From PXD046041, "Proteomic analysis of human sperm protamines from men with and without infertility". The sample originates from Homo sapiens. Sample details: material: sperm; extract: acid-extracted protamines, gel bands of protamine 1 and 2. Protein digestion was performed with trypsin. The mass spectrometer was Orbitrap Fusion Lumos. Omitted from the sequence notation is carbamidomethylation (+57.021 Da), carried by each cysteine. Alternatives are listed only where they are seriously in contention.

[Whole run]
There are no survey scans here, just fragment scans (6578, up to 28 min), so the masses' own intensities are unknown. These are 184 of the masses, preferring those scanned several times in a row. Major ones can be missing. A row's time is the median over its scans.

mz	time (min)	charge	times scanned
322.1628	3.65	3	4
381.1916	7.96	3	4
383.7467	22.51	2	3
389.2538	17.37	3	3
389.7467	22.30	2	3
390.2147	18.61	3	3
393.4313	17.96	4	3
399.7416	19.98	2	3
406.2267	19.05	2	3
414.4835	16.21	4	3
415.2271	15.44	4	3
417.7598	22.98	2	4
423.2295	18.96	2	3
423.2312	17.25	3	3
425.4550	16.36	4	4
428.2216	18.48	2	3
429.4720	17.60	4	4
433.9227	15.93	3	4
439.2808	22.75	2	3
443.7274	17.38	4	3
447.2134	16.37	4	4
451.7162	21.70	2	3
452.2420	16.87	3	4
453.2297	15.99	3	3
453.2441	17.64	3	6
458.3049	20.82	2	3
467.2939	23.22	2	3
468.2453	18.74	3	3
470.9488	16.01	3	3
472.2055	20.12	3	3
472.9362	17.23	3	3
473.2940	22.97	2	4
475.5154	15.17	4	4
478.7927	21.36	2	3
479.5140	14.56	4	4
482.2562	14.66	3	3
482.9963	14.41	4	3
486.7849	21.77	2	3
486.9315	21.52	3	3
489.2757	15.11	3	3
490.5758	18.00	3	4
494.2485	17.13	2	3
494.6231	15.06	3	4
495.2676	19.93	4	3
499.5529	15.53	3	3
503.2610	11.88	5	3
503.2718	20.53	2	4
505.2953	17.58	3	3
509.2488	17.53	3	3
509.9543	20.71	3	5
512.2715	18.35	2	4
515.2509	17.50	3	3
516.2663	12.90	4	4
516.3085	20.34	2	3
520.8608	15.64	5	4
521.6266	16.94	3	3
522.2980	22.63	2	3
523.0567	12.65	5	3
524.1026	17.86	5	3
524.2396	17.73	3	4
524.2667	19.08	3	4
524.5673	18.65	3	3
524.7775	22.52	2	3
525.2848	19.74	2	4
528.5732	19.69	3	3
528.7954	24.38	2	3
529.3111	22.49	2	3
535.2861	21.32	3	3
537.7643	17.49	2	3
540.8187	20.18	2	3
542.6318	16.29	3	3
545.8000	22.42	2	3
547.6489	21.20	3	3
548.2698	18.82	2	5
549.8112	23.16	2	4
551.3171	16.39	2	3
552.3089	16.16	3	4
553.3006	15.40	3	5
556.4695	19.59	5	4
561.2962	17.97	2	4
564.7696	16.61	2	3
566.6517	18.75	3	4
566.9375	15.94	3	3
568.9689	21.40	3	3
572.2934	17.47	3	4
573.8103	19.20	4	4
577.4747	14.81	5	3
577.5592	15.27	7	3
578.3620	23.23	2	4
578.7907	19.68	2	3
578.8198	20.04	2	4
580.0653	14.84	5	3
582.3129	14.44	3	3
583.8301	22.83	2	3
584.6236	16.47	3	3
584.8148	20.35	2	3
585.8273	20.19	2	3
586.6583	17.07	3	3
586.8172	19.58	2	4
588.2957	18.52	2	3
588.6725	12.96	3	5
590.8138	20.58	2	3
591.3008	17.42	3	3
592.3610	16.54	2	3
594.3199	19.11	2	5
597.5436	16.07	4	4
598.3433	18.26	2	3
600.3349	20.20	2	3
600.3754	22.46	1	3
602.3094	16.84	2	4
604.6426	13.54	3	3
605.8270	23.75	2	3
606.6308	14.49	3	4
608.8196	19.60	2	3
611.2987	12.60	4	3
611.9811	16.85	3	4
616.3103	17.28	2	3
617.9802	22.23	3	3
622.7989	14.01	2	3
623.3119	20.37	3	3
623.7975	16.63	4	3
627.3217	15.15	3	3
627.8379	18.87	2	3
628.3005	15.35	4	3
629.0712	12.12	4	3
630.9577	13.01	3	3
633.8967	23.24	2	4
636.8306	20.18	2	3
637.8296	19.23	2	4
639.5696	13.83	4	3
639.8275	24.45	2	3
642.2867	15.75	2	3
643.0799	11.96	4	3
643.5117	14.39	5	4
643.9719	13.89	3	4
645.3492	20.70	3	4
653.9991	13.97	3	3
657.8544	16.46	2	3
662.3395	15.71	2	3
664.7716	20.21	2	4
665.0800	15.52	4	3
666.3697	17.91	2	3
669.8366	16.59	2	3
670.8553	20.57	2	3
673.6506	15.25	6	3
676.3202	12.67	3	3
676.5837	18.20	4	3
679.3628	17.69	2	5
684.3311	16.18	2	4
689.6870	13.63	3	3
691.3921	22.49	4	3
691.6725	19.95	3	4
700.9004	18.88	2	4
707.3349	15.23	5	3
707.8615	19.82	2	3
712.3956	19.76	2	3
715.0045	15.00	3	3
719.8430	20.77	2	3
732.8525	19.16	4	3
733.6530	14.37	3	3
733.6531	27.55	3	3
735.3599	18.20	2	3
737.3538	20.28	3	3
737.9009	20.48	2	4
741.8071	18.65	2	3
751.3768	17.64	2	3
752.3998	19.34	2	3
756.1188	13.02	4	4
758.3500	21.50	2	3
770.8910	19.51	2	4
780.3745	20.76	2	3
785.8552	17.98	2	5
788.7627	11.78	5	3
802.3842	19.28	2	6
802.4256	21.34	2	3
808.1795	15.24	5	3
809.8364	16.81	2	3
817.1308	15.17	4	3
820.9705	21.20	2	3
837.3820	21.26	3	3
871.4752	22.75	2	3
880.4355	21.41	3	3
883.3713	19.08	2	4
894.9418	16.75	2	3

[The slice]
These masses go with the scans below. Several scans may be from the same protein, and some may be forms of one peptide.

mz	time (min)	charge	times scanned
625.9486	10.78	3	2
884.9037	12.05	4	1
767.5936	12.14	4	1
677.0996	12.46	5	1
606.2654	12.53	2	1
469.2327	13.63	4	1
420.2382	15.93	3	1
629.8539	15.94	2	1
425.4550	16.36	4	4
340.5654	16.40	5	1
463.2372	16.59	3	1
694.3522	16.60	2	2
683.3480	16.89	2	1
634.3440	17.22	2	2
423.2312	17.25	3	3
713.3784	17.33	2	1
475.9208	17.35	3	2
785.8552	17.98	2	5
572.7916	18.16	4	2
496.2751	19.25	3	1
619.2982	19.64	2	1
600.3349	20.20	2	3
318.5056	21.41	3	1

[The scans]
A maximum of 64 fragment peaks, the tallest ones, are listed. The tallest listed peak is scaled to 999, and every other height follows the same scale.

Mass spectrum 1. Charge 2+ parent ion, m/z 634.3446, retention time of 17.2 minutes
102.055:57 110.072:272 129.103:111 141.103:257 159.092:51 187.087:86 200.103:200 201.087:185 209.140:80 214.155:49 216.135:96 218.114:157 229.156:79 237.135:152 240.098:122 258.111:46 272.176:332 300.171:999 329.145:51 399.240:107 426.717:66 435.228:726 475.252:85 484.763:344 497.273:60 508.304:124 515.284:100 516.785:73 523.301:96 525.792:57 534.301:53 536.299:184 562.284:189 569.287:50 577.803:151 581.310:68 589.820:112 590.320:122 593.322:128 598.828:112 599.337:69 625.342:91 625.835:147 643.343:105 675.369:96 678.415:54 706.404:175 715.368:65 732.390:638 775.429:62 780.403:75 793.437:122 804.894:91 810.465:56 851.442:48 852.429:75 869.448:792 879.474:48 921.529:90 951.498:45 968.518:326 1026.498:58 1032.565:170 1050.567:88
Candidate: LWVHGLSKEQA [99%]
Peaks accounted for:
218.114: y2
475.252: y4
562.284: y5
675.369: y6
732.390: y7
869.448: y8
435.228: y8++
968.518: y9
484.763: y9++
577.803: y10++
300.171: b2
399.240: b3
536.299: b4
593.322: b5
706.404: b6
793.437: b7
921.529: b8
1050.567: b9
525.792: b9++
589.820: b10++
200.103: y2-H2O
201.087: y2-NH3
329.145: y3-H2O
715.368: y7-NH3
851.442: y8-H2O
852.429: y8-NH3
426.717: y8-NH3++
951.498: y9-NH3
569.287: y10-NH3++
775.429: b7-H2O
1032.565: b9-H2O
516.785: b9-H2O++
581.310: b10-NH3++
272.176: a2
508.304: a4
678.415: a6
625.342: precursor-H2O++
625.835: precursor-NH3++
209.140: int VH-CO
216.135: int SK
237.135: int VH
240.098: int EQ-H2O
258.111: int EQ
102.055: imm E
110.072: imm H
159.092: imm W
590.320: b10++ M+1

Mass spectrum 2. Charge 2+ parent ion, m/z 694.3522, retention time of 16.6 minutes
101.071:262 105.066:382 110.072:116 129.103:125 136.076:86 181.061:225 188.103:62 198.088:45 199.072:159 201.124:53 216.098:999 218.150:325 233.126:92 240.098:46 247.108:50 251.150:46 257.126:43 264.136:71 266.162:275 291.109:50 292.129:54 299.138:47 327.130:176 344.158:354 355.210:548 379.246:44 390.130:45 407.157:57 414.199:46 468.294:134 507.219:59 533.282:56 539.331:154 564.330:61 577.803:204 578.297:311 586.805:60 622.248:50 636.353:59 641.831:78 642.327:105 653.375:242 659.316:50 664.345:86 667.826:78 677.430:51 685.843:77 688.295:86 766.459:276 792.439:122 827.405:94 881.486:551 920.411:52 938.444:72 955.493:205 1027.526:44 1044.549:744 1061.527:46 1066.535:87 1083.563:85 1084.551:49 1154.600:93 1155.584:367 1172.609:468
Candidate: SQQYDLNALHKA [99%]
Peaks accounted for:
218.150: y2
355.210: y3
468.294: y4
539.331: y5
653.375: y6
766.459: y7
881.486: y8
1044.549: y9
1172.609: y10
586.805: y10++
216.098: b2
344.158: b3
507.219: b4
622.248: b5
920.411: b8
201.124: y2-NH3
636.353: y6-NH3
1027.526: y9-NH3
1154.600: y10-H2O
1155.584: y10-NH3
577.803: y10-H2O++
578.297: y10-NH3++
641.831: y11-H2O++
642.327: y11-NH3++
198.088: b2-H2O
199.072: b2-NH3
327.130: b3-NH3
188.103: a2
685.843: precursor-NH3++
251.150: int LH
257.126: int QQ
264.136: int QY-CO
266.162: int HK
292.129: int QY
379.246: int LHK
407.157: int QYD
414.199: int DLNA
101.071: imm Q
110.072: imm H
136.076: imm Y

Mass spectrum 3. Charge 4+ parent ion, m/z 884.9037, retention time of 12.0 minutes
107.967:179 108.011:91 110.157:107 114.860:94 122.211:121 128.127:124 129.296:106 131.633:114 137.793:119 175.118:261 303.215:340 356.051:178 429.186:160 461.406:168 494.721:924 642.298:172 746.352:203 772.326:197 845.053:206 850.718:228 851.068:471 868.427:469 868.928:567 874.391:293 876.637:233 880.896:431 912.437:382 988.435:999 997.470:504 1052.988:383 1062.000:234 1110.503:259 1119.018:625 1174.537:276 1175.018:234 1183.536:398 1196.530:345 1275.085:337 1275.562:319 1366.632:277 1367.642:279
Candidate: GGQAHHGTQNPSQDQGNSPSGKGLSSQCSNTEKR [90%]
Peaks accounted for:
175.118: y1
303.215: y2
1196.530: y10
1366.632: y12
868.427: y16++
997.470: y19++
1119.018: y21++
746.352: y21+++
1275.085: y24++
874.391: b9
988.435: b10
494.721: b10++
772.326: b15++
1052.988: y20-NH3++
1110.503: y21-NH3++
1174.537: y22-NH3++
429.186: b9-NH3++
868.928: y16++ M+1
1367.642: y12 M+1

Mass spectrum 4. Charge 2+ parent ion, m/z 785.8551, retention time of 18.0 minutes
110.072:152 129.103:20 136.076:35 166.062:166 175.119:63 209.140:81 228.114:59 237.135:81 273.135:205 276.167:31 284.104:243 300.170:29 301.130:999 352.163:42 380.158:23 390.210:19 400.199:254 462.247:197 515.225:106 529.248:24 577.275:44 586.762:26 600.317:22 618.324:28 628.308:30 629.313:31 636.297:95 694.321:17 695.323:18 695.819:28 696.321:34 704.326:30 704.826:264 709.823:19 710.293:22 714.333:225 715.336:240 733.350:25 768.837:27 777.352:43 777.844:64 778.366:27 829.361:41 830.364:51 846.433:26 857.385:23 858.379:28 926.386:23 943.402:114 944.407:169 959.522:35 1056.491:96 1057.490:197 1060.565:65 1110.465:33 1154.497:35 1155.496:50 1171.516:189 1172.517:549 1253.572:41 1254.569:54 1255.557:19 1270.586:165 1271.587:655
Candidate: YHVDINDHDWTR [99%]
Peaks accounted for:
175.119: y1
276.167: y2
462.247: y3
577.275: y4
714.333: y5
829.361: y6
943.402: y7
1056.491: y8
1171.516: y9
1270.586: y10
704.326: y11++
301.130: b2
400.199: b3
515.225: b4
628.308: b5
857.385: b7
696.321: y5-H2O
926.386: y7-NH3
1154.497: y9-NH3
695.323: y11-H2O++
273.135: a2
600.317: a5
209.140: int HV-CO
237.135: int HV
352.163: int HVD
110.072: imm H
136.076: imm Y
695.819: y11-H2O++ M+1

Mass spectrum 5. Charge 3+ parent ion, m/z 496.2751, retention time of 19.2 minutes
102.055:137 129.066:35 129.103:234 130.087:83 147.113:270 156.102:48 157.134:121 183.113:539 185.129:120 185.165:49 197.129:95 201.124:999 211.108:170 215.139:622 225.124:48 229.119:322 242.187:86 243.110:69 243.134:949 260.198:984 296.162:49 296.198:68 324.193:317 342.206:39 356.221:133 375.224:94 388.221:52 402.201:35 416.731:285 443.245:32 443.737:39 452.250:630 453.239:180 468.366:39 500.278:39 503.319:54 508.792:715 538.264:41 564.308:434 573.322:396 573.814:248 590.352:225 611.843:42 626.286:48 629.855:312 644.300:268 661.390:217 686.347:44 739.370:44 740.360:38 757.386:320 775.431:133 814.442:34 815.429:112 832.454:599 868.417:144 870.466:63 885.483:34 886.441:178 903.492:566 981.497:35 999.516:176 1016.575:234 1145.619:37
Candidate: EVLELAGNASKDLK [99%]
Peaks accounted for:
147.113: y1
260.198: y2
375.224: y3
503.319: y4
590.352: y5
661.390: y6
775.431: y7
388.221: y7++
832.454: y8
416.731: y8++
903.492: y9
452.250: y9++
1016.575: y10
508.792: y10++
1145.619: y11
629.855: y12++
229.119: b2
342.206: b3
129.103: y1-H2O
130.087: y1-NH3
242.187: y2-H2O
814.442: y8-H2O
815.429: y8-NH3
885.483: y9-H2O
443.245: y9-H2O++
443.737: y9-NH3++
500.278: y10-NH3++
564.308: y11-H2O++
211.108: b2-H2O
324.193: b3-H2O
453.239: b4-H2O
102.055: a1
201.124: a2
129.066: int AG
157.134: int LA-CO
185.129: int LA
215.139: int LE-CO
225.124: int LE-H2O
243.110: int AGN
243.134: int LE
356.221: int LEL
402.201: int ASKD

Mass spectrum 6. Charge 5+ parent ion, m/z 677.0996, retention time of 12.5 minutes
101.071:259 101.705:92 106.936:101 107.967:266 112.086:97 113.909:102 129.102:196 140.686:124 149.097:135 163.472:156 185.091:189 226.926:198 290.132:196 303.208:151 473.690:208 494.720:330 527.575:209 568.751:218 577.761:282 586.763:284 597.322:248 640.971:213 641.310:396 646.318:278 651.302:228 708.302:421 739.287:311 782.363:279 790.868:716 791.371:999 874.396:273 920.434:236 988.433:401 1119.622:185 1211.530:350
Compared with scan 3, this peptide measures about 155.12 Da lighter. Shared peaks include scan 3's b9, b10 and b10++. Moved by the same mass, divided by the ion's charge: that scan's y12 to 1211.530 (y11 here), y16++ to 790.868 (y15++ here).
Candidate: GGQAHHGTQNPSQDQGNSPSGKGLSSQCSN[+0.9840]TEK [75%]; GGQAHHGTQNPSQDQGNSPSGKGLSSQ[+0.9840]CSNTEK [5%]; something else [20%]
The site of the modification is ambiguous.
Peaks accounted for (best match):
290.132: y5++
739.287: y6
577.761: y10++
1211.530: y11
790.868: y15++
527.575: y15+++
874.396: b9
988.433: b10
494.720: b10++
586.763: b12++
708.302: b14++
129.102: y1-H2O
568.751: y10-H2O++
782.363: y15-NH3++
185.091: int PS
101.071: imm Q
791.371: y15++ M+1

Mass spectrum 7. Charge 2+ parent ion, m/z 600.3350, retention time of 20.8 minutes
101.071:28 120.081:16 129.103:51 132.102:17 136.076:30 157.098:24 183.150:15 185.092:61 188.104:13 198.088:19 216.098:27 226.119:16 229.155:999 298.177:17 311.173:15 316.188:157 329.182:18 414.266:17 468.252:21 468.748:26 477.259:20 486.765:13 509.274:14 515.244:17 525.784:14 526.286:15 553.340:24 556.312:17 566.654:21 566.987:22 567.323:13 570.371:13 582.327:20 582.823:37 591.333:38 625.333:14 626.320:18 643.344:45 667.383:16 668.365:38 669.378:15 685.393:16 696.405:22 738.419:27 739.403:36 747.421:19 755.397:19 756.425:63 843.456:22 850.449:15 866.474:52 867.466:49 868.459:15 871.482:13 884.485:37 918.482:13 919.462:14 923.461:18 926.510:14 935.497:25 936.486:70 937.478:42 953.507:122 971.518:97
Candidate: QSLKLDAQSPL [99%]
Peaks accounted for:
132.102: y1
229.155: y2
316.188: y3
216.098: b2
329.182: b3
685.393: b6
756.425: b7
884.485: b8
971.518: b9
298.177: y3-H2O
198.088: b2-H2O
311.173: b3-H2O
553.340: b5-NH3
667.383: b6-H2O
668.365: b6-NH3
738.419: b7-H2O
739.403: b7-NH3
866.474: b8-H2O
867.466: b8-NH3
953.507: b9-H2O
477.259: b9-H2O++
525.784: b10-H2O++
101.071: a1
188.104: a2
591.333: precursor-H2O++
157.098: int SP-CO
185.092: int SP
526.286: b10-H2O++ M+1

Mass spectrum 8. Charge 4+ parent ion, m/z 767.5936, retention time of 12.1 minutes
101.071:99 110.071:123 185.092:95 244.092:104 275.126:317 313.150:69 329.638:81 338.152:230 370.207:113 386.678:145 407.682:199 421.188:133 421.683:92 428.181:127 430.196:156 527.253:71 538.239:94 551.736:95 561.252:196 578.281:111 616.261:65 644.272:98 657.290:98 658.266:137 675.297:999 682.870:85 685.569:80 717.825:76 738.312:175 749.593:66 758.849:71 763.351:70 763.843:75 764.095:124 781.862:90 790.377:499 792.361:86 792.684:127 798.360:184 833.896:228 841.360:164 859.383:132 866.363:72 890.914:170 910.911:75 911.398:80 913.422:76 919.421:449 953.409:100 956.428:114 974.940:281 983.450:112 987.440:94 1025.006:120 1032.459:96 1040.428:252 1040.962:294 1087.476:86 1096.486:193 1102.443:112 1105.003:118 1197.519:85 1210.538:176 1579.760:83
Candidate: HHGTQNPSQDQGNSPSGKGLSSQCSNTEK [99%]
Peaks accounted for:
578.281: y5
738.312: y6
866.363: y7
953.409: y8
1040.428: y9
1210.538: y11
1579.760: y15
790.377: y15++
527.253: y15+++
833.896: y16++
890.914: y17++
919.421: y18++
983.450: y19++
1040.962: y20++
1105.003: y21++
798.360: y23+++
275.126: b2
561.252: b5
675.297: b6
338.152: b6++
386.678: b7++
859.383: b8
430.196: b8++
987.440: b9
551.736: b10++
644.272: b12++
781.862: y15-NH3++
910.911: y18-NH3++
974.940: y19-NH3++
1032.459: y20-NH3++
1096.486: y21-NH3++
657.290: b6-H2O
658.266: b6-NH3
329.638: b6-NH3++
841.360: b8-H2O
421.188: b8-H2O++
421.683: b8-NH3++
763.351: precursor-NH3++++
185.092: int PS
244.092: int QD
313.150: int PSQ
370.207: int PSGK
428.181: int PSQD
101.071: imm Q
110.071: imm H

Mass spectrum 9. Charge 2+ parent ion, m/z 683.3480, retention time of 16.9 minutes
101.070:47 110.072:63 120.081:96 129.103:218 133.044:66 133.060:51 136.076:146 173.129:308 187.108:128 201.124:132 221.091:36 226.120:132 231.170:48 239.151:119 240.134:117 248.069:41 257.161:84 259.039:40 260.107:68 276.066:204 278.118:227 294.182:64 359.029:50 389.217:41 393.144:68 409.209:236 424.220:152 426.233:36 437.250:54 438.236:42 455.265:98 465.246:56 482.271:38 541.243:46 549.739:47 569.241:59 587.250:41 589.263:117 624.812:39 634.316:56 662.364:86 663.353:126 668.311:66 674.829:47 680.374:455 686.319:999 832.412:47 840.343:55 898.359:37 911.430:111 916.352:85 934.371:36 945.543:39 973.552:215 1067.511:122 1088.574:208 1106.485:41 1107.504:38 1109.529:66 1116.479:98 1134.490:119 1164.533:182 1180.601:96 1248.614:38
Candidate: KQPTPQPPVDCV [99%]
Peaks accounted for:
278.118: y2
393.144: y3
589.263: y5
686.319: y6
911.430: y8
1109.529: y10
257.161: b2
455.265: b4
680.374: b6
389.217: b7++
973.552: b9
1088.574: b10
1248.614: b11
624.812: b11++
260.107: y2-H2O
668.311: y6-H2O
239.151: b2-H2O
240.134: b2-NH3
437.250: b4-H2O
438.236: b4-NH3
662.364: b6-H2O
663.353: b6-NH3
674.829: precursor-NH3++
226.120: int QP
248.069: int DC-CO
276.066: int DC
294.182: int PPV
409.209: int PPVD
424.220: int QPTP
569.241: int PPVDC
634.316: int PQPPVD
101.070: imm Q
133.044: imm C(cam)

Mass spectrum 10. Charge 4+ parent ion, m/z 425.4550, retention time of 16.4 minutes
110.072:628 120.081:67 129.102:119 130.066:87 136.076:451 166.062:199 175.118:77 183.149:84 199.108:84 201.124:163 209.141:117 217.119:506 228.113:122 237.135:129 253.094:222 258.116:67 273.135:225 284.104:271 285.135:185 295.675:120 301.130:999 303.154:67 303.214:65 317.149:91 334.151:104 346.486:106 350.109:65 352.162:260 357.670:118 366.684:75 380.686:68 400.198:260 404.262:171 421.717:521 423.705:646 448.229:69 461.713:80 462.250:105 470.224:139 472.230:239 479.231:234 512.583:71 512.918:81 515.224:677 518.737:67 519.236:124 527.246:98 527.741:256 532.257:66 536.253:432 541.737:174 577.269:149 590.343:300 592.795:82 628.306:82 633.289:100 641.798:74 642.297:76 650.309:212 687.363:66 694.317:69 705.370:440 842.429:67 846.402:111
Against scan 4, this peptide measures about 128.10 Da heavier. Shared peaks include that scan's b2, b3, b4 and b5. Shifted by that mass: that scan's y1 to 303.214 (y2 here), y2 to 404.262 (y3 here), y3 to 590.343 (y4 here), y4 to 705.370 (y5 here), y5 to 842.429 (y6 here).
Candidate: YHVDINDHDWTRK [99%]
Peaks accounted for:
303.214: y2
404.262: y3
590.343: y4
295.675: y4++
705.370: y5
842.429: y6
421.717: y6++
479.231: y7++
536.253: y8++
592.795: y9++
650.309: y10++
512.583: y12+++
301.130: b2
400.198: b3
515.224: b4
258.116: b4++
628.306: b5
129.102: y1-H2O
687.363: y5-H2O
470.224: y7-H2O++
527.246: y8-H2O++
527.741: y8-NH3++
641.798: y10-NH3++
273.135: a2
209.141: int HV-CO
237.135: int HV
253.094: int DH
352.162: int HVD
110.072: imm H
136.076: imm Y
512.918: y12+++ M+1
642.297: y10-NH3++ M+1

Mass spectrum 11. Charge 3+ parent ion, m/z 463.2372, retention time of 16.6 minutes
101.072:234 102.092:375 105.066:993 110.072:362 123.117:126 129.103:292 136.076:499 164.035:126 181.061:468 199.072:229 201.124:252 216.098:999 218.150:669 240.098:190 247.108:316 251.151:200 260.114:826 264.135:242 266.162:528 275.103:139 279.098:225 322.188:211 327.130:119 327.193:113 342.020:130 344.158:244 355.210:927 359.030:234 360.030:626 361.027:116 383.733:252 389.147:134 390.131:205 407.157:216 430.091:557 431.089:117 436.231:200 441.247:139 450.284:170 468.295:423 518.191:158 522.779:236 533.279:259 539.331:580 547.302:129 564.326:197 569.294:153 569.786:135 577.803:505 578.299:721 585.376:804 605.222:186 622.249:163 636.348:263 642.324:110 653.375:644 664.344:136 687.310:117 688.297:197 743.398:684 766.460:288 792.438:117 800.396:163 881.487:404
The same neutral mass as scan 2, in a different charge state and at about the same time. Recurring here: scan 2's b5, y2, y3, y4, y5, y6, y7 and y8.
Candidate: SQQYDLNALHKA [99%]
Peaks accounted for:
218.150: y2
355.210: y3
468.295: y4
539.331: y5
653.375: y6
327.193: y6++
766.460: y7
383.733: y7++
881.487: y8
441.247: y8++
522.779: y9++
216.098: b2
344.158: b3
622.249: b5
201.124: y2-NH3
450.284: y4-H2O
636.348: y6-NH3
577.803: y10-H2O++
578.299: y10-NH3++
642.324: y11-NH3++
199.072: b2-NH3
327.130: b3-NH3
605.222: b5-NH3
251.151: int LH
266.162: int HK
279.098: int YD
322.188: int ALH
407.157: int QYD
436.231: int NALH
101.072: imm Q
110.072: imm H
136.076: imm Y

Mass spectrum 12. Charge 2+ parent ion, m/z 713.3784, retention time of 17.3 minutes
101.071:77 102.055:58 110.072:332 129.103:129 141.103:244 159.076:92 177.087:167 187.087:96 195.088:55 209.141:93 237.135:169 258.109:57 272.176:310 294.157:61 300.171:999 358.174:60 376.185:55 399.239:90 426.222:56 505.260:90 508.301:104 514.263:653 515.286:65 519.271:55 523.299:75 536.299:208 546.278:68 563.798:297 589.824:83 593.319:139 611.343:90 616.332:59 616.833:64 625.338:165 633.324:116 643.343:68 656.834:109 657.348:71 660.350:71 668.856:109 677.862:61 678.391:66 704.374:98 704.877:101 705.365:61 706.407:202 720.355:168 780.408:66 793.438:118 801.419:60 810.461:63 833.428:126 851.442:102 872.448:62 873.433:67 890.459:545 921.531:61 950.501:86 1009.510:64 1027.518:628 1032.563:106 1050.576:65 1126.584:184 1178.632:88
Against scan 1, the neutral mass is about 158.07 Da heavier. Recurring here: that scan's b3, b4, b5, b6, b7, b8, b9 and b10++. Moved by the same mass: that scan's y2 to 376.185 (y4 here), y4 to 633.324 (y6 here), y5 to 720.355 (y7 here), y6 to 833.428 (y8 here), y7 to 890.459 (y9 here).
Candidate: LWVHGLSKEQASA [99%]
Peaks accounted for:
177.087: y2
376.185: y4
633.324: y6
720.355: y7
833.428: y8
890.459: y9
1027.518: y10
514.263: y10++
1126.584: y11
563.798: y11++
656.834: y12++
300.171: b2
399.239: b3
536.299: b4
593.319: b5
706.407: b6
793.438: b7
921.531: b8
1050.576: b9
1178.632: b10
589.824: b10++
625.338: b11++
668.856: b12++
159.076: y2-H2O
358.174: y4-H2O
872.448: y9-H2O
873.433: y9-NH3
1009.510: y10-H2O
505.260: y10-H2O++
1032.563: b9-H2O
616.332: b11-H2O++
272.176: a2
508.301: a4
704.374: precursor-H2O++
195.088: int HG
209.141: int VH-CO
237.135: int VH
258.109: int EQ
294.157: int VHG
101.071: imm Q
102.055: imm E
110.072: imm H
616.833: b11-H2O++ M+1
704.877: precursor-H2O++ M+1

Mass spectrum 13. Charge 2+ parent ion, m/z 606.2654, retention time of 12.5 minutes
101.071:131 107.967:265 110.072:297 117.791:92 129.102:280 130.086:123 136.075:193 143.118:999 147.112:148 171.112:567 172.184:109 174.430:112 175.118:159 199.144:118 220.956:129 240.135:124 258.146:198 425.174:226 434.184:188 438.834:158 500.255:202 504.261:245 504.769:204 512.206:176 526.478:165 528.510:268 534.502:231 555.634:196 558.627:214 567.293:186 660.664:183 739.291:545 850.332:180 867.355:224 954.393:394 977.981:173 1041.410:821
Candidate: GLSSQCSN[+0.9840]TEK [90%]
Peaks accounted for:
147.112: y1
739.291: y6
867.355: y7
434.184: y7++
954.393: y8
1041.410: y9
171.112: b2
258.146: b3
129.102: y1-H2O
130.086: y1-NH3
850.332: y7-NH3
425.174: y7-H2O++
512.206: y9-H2O++
240.135: b3-H2O
143.118: a2
101.071: imm Q

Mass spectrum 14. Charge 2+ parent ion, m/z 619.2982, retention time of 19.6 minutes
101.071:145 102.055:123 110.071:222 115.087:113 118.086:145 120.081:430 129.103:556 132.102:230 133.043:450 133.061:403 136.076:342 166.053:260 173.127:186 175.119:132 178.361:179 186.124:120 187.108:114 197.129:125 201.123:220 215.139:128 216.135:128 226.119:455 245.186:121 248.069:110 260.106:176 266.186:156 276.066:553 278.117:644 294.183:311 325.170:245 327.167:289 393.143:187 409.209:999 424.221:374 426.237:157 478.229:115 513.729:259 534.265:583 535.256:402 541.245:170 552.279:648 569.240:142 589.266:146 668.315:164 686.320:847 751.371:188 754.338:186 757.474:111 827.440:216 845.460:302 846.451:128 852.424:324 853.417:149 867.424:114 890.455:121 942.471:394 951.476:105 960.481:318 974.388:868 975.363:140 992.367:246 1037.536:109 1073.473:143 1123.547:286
Relative to scan 9, this peptide measures about 128.10 Da lighter. Recurring here: scan 9's y2, y3, y5 and y6. Shifted by that mass: scan 9's b4 to 327.167 (b3 here), b6 to 552.279 (b5 here), b9 to 845.460 (b8 here), b10 to 960.481 (b9 here).
Candidate: QPTPQPPVDCV [99%]
Peaks accounted for:
118.086: y1
278.117: y2
393.143: y3
589.266: y5
686.320: y6
226.119: b2
327.167: b3
424.221: b4
552.279: b5
845.460: b8
960.481: b9
260.106: y2-H2O
668.315: y6-H2O
534.265: b5-H2O
535.256: b5-NH3
827.440: b8-H2O
942.471: b9-H2O
101.071: a1
294.183: int PPV
409.209: int PPVD
569.240: int PPVDC
133.043: imm C(cam)

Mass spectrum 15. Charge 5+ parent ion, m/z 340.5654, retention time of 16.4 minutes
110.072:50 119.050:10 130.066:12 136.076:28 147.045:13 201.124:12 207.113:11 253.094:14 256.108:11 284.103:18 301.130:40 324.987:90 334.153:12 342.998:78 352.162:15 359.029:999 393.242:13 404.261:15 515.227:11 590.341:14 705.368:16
Same neutral mass as scan 10, in a different charge state and at about the same time. Shared peaks include that scan's b2, b4, y3, y4 and y5.
Candidate: YHVDINDHDWTRK [90%]
Peaks accounted for:
404.261: y3
590.341: y4
705.368: y5
301.130: b2
515.227: b4
110.072: imm H
136.076: imm Y

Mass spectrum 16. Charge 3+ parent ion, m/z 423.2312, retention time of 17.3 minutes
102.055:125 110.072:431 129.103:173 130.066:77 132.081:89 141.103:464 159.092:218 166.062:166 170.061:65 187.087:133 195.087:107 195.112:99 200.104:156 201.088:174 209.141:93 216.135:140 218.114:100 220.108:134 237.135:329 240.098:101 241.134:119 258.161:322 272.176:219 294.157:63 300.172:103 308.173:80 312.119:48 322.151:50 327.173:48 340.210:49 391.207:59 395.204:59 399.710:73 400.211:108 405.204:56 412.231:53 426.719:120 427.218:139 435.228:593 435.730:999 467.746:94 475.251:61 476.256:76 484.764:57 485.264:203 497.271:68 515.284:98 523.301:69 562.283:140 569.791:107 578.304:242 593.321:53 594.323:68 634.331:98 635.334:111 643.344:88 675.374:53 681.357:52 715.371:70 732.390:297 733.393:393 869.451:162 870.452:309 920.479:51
The same neutral mass as scan 1, in a different charge state and at about the same time. Recurring here: scan 1's y2, y4, y5, y6, y7, y8, y8++ and y9++.
Candidate: LWVHGLSKEQA [99%]
Peaks accounted for:
218.114: y2
475.251: y4
562.283: y5
675.374: y6
732.390: y7
869.451: y8
435.228: y8++
484.764: y9++
300.172: b2
593.321: b5
200.104: y2-H2O
201.088: y2-NH3
715.371: y7-NH3
426.719: y8-NH3++
272.176: a2
294.157: int VHG
308.173: int HGL
395.204: int HGLS
102.055: imm E
110.072: imm H
159.092: imm W

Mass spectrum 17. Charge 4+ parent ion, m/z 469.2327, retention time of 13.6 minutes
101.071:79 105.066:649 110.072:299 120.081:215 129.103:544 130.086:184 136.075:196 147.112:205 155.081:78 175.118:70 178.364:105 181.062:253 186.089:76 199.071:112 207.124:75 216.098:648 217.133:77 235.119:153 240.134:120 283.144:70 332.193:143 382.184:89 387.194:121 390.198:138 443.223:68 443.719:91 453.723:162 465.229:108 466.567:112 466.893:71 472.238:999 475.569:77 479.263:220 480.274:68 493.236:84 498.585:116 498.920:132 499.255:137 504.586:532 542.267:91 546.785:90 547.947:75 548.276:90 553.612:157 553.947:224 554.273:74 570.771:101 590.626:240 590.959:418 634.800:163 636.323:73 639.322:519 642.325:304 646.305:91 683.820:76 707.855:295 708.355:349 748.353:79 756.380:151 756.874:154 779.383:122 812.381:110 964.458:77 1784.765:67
Candidate: SQFPHGQKGQHYFGQK [99%]
Peaks accounted for:
147.112: y1
332.193: y3
479.263: y4
240.134: y4++
642.325: y5
779.383: y6
390.198: y6++
964.458: y8
546.785: y9++
639.322: y11++
707.855: y12++
472.238: y12+++
756.380: y13++
504.586: y13+++
553.612: y14+++
216.098: b2
548.276: b10++
129.103: y1-H2O
130.086: y1-NH3
199.071: b2-NH3
186.089: int GQ
207.124: int PH-CO
235.119: int PH
101.071: imm Q
110.072: imm H
120.081: imm F
136.075: imm Y
553.947: y14+++ M+1
708.355: y12++ M+1

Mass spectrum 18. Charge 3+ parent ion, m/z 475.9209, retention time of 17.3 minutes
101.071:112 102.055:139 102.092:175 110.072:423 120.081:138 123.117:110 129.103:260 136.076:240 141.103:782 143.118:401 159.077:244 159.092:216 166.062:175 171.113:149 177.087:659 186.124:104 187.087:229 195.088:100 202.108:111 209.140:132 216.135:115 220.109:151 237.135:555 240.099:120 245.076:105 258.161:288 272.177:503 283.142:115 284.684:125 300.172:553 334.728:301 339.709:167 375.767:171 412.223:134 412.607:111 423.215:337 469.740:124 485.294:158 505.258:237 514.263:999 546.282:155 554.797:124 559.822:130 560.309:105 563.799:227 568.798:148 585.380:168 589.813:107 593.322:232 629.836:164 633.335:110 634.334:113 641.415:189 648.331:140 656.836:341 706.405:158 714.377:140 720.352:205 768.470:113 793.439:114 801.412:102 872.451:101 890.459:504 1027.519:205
The same neutral mass as scan 12, at another charge and at about the same time. Recurring here: scan 12's b7, y2, y7, y9, y10, y10++, y11++ and y12++.
Candidate: LWVHGLSKEQASA [99%]
Peaks accounted for:
177.087: y2
720.352: y7
890.459: y9
1027.519: y10
514.263: y10++
563.799: y11++
656.836: y12++
300.172: b2
593.322: b5
706.405: b6
793.439: b7
159.077: y2-H2O
872.451: y9-H2O
505.258: y10-H2O++
554.797: y11-H2O++
272.177: a2
143.118: int GL-CO
171.113: int GL
195.088: int HG
209.140: int VH-CO
216.135: int SK
237.135: int VH
423.215: int WVH
101.071: imm Q
102.055: imm E
110.072: imm H
159.092: imm W

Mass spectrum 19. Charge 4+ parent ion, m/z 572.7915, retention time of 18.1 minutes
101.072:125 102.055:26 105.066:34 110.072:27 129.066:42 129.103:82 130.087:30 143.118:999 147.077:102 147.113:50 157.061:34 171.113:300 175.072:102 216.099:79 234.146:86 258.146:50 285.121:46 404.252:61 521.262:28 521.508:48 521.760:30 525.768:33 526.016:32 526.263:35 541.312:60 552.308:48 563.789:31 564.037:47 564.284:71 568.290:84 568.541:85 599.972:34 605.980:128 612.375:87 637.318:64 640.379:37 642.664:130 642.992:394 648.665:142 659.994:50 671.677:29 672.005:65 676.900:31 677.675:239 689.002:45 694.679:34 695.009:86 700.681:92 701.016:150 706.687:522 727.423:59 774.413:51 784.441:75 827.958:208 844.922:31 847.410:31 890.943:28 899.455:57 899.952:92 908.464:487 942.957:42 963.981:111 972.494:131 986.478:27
Compared with scan 13, this peptide measures about 1076.62 Da heavier. Shared peaks include scan 13's b2, b3 and y1. Moved by the same mass, divided by the ion's charge: that scan's y7++ to 972.494 (y16++ here).
Candidate: GLSSQ[+0.9840]CSNTEKRLWVHGLSK [85%]; GLSSQCSN[+0.9840]TEKRLWVHGLSK [10%]
The site of the modification is ambiguous.
Peaks accounted for (best match):
147.113: y1
234.146: y2
404.252: y4
541.312: y5
640.379: y6
612.375: y10++
676.900: y11++
727.423: y12++
784.441: y13++
827.958: y14++
552.308: y14+++
972.494: y16++
648.665: y16+++
677.675: y17+++
706.687: y18+++
171.113: b2
258.146: b3
942.957: b16++
129.103: y1-H2O
130.087: y1-NH3
899.455: y15-NH3++
963.981: y16-NH3++
143.118: a2
568.290: precursor-H2O++++
568.541: precursor-NH3++++
147.077: int SS-CO
157.061: int SS-H2O
175.072: int SS
216.099: int NT
102.055: imm E
110.072: imm H
899.952: y15-NH3++ M+1

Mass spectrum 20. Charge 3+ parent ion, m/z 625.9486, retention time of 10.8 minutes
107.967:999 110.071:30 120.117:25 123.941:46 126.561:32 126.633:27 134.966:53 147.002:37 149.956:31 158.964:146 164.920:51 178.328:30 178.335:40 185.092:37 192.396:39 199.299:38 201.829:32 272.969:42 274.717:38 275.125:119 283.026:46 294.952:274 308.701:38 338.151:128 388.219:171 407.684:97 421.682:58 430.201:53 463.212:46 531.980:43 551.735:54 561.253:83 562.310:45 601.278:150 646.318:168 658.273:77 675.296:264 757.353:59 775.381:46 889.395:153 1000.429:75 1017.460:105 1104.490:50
Relative to scan 8, this peptide measures about 1191.52 Da lighter. Shared peaks include scan 8's b2, b5, b6, b6++ and b10++.
Candidate: HHGTQNPSQDQGNSPSGK [99%]
Peaks accounted for:
388.219: y4
646.318: y7
889.395: y9
1017.460: y10
1104.490: y11
601.278: y12++
275.125: b2
561.253: b5
675.296: b6
338.151: b6++
551.735: b10++
757.353: y8-NH3
1000.429: y10-NH3
658.273: b6-NH3
421.682: b8-NH3++
185.092: int PS
110.071: imm H

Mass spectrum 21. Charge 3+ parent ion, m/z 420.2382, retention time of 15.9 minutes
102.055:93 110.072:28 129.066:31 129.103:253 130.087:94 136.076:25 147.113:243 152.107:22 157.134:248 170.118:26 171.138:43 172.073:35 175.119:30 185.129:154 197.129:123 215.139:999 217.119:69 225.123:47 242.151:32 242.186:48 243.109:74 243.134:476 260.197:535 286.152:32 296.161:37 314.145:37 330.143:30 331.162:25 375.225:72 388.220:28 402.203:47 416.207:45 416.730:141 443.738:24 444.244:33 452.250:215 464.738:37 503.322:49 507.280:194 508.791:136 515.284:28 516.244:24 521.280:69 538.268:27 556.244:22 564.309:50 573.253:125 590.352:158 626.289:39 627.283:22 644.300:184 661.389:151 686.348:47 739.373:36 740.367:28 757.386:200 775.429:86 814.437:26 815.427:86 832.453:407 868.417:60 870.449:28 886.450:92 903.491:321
Compared with scan 5, this peptide measures about 228.11 Da lighter. Shared peaks include scan 5's y6, y7, y7++, y8, y8++, y9, y9++ and y10++.
Candidate: LELAGNASKDLK [99%]
Peaks accounted for:
147.113: y1
260.197: y2
375.225: y3
503.322: y4
590.352: y5
661.389: y6
775.429: y7
388.220: y7++
832.453: y8
416.730: y8++
903.491: y9
452.250: y9++
508.791: y10++
243.134: b2
129.103: y1-H2O
130.087: y1-NH3
242.186: y2-H2O
814.437: y8-H2O
815.427: y8-NH3
443.738: y9-NH3++
564.309: y11-H2O++
225.123: b2-H2O
215.139: a2
129.066: int AG
157.134: int LA-CO
172.073: int GN
185.129: int LA
242.151: int LAG
243.109: int AGN
314.145: int AGNA
330.143: int GNAS
331.162: int SKD
444.244: int SKDL
102.055: imm E

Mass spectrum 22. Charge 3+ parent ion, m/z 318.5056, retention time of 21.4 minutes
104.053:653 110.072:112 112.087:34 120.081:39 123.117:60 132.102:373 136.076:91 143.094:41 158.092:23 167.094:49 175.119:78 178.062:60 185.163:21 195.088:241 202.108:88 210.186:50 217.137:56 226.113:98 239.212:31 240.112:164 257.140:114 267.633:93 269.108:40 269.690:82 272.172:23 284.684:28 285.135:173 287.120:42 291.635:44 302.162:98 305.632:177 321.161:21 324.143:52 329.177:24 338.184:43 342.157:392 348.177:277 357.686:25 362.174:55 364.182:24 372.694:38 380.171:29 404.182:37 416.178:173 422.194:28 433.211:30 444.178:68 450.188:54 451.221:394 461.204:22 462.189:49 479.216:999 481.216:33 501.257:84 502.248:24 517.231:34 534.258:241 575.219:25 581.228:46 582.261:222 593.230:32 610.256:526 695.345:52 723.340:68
Candidate: GHFHMIVI [99%]
Peaks accounted for:
132.102: y1
195.088: b2
342.157: b3
479.216: b4
240.112: b4++
610.256: b5
305.632: b5++
723.340: b6
362.174: b6++
324.143: b3-H2O
461.204: b4-H2O
167.094: a2
451.221: a4
582.261: a5
695.345: a6
257.140: int HF-CO
269.108: int HM
285.135: int HF
416.178: int FHM
422.194: int HFH
104.053: imm M
110.072: imm H
120.081: imm F

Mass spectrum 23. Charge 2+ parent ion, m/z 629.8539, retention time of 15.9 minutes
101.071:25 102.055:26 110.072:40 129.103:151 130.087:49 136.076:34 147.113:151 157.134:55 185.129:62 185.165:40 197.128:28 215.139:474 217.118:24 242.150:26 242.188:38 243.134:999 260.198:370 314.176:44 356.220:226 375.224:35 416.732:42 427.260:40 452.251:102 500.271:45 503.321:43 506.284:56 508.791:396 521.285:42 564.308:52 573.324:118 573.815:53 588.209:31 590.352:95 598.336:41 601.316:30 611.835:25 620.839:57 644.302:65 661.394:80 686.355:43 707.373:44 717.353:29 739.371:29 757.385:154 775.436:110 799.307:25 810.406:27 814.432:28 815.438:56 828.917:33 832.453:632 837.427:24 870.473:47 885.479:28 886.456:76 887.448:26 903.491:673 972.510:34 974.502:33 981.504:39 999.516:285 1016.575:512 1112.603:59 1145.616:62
The same neutral mass as scan 21, in a different charge state and at about the same time. Shared peaks include scan 21's y5, y6, y7, y8, y8++, y9, y9++ and y10++.
Candidate: LELAGNASKDLK [99%]
Peaks accounted for:
147.113: y1
260.198: y2
375.224: y3
503.321: y4
590.352: y5
661.394: y6
775.436: y7
832.453: y8
416.732: y8++
903.491: y9
452.251: y9++
1016.575: y10
508.791: y10++
1145.616: y11
243.134: b2
356.220: b3
427.260: b4
999.516: b10
1112.603: b11
129.103: y1-H2O
130.087: y1-NH3
242.188: y2-H2O
573.324: y5-NH3
815.438: y8-NH3
885.479: y9-H2O
886.456: y9-NH3
564.308: y11-H2O++
739.371: b8-NH3
981.504: b10-H2O
215.139: a2
157.134: int LA-CO
185.129: int LA
242.150: int LAG
102.055: imm E

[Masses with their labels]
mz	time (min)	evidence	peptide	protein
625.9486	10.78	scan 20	HHGTQNPSQDQGNSPSGK	SEMG2
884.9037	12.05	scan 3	GGQAHHGTQNPSQDQGNSPSGKGLSSQCSNTEKR	SEMG2
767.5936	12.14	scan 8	HHGTQNPSQDQGNSPSGKGLSSQCSNTEK	SEMG2
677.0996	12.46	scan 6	GGQAHHGTQNPSQDQGNSPSGKGLSSQCSN[+0.9840]TEK (site uncertain)	SEMG2
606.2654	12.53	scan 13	GLSSQCSN[+0.9840]TEK	SEMG2
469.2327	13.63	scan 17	SQFPHGQKGQHYFGQK	SEMG2
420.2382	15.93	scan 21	LELAGNASKDLK	H2AZ1 (or a close relative)
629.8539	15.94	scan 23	LELAGNASKDLK	H2AZ1 (or a close relative)
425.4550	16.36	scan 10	YHVDINDHDWTRK	SEMG2
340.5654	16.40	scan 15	YHVDINDHDWTRK	SEMG2
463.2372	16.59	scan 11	SQQYDLNALHKA	SEMG2
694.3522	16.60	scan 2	SQQYDLNALHKA	SEMG2
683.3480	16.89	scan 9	KQPTPQPPVDCV	LORICRIN
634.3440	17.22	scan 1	LWVHGLSKEQA	SEMG2
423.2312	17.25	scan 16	LWVHGLSKEQA	SEMG2
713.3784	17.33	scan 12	LWVHGLSKEQASA	SEMG2
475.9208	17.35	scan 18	LWVHGLSKEQASA	SEMG2
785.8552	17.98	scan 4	YHVDINDHDWTR	SEMG2
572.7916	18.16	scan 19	GLSSQ[+0.9840]CSNTEKRLWVHGLSK (site uncertain)	SEMG2
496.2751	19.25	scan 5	EVLELAGNASKDLK	H2AZ1 (or a close relative)
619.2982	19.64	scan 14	QPTPQPPVDCV	LORICRIN
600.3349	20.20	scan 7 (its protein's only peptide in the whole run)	QSLKLDAQSPL	SPACDR (rests on one peptide)
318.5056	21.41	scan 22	GHFHMIVI	SEMG2

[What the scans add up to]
- Scans 1, 2, 3, 4, 6, 8, 10, 11, 12, 13, 15, 16, 17, 18, 19, 20 and 22: 13 peptides of Semenogelin-2 (SEMG2, Q02383). These scans cover residues 37-52, 69-93, 121-128 and 132-178 of its 582 residues.
- Scans 5, 21 and 23: 2 peptides of Histone H2A.Z (H2AZ1, P0C0S5). These scans cover residues 65-78 of its 128 residues. Each could also come from a close relative.
- Scans 9 and 14: 2 peptides of Loricrin (LORICRIN, P23490). These scans cover residues 6-17 of its 312 residues.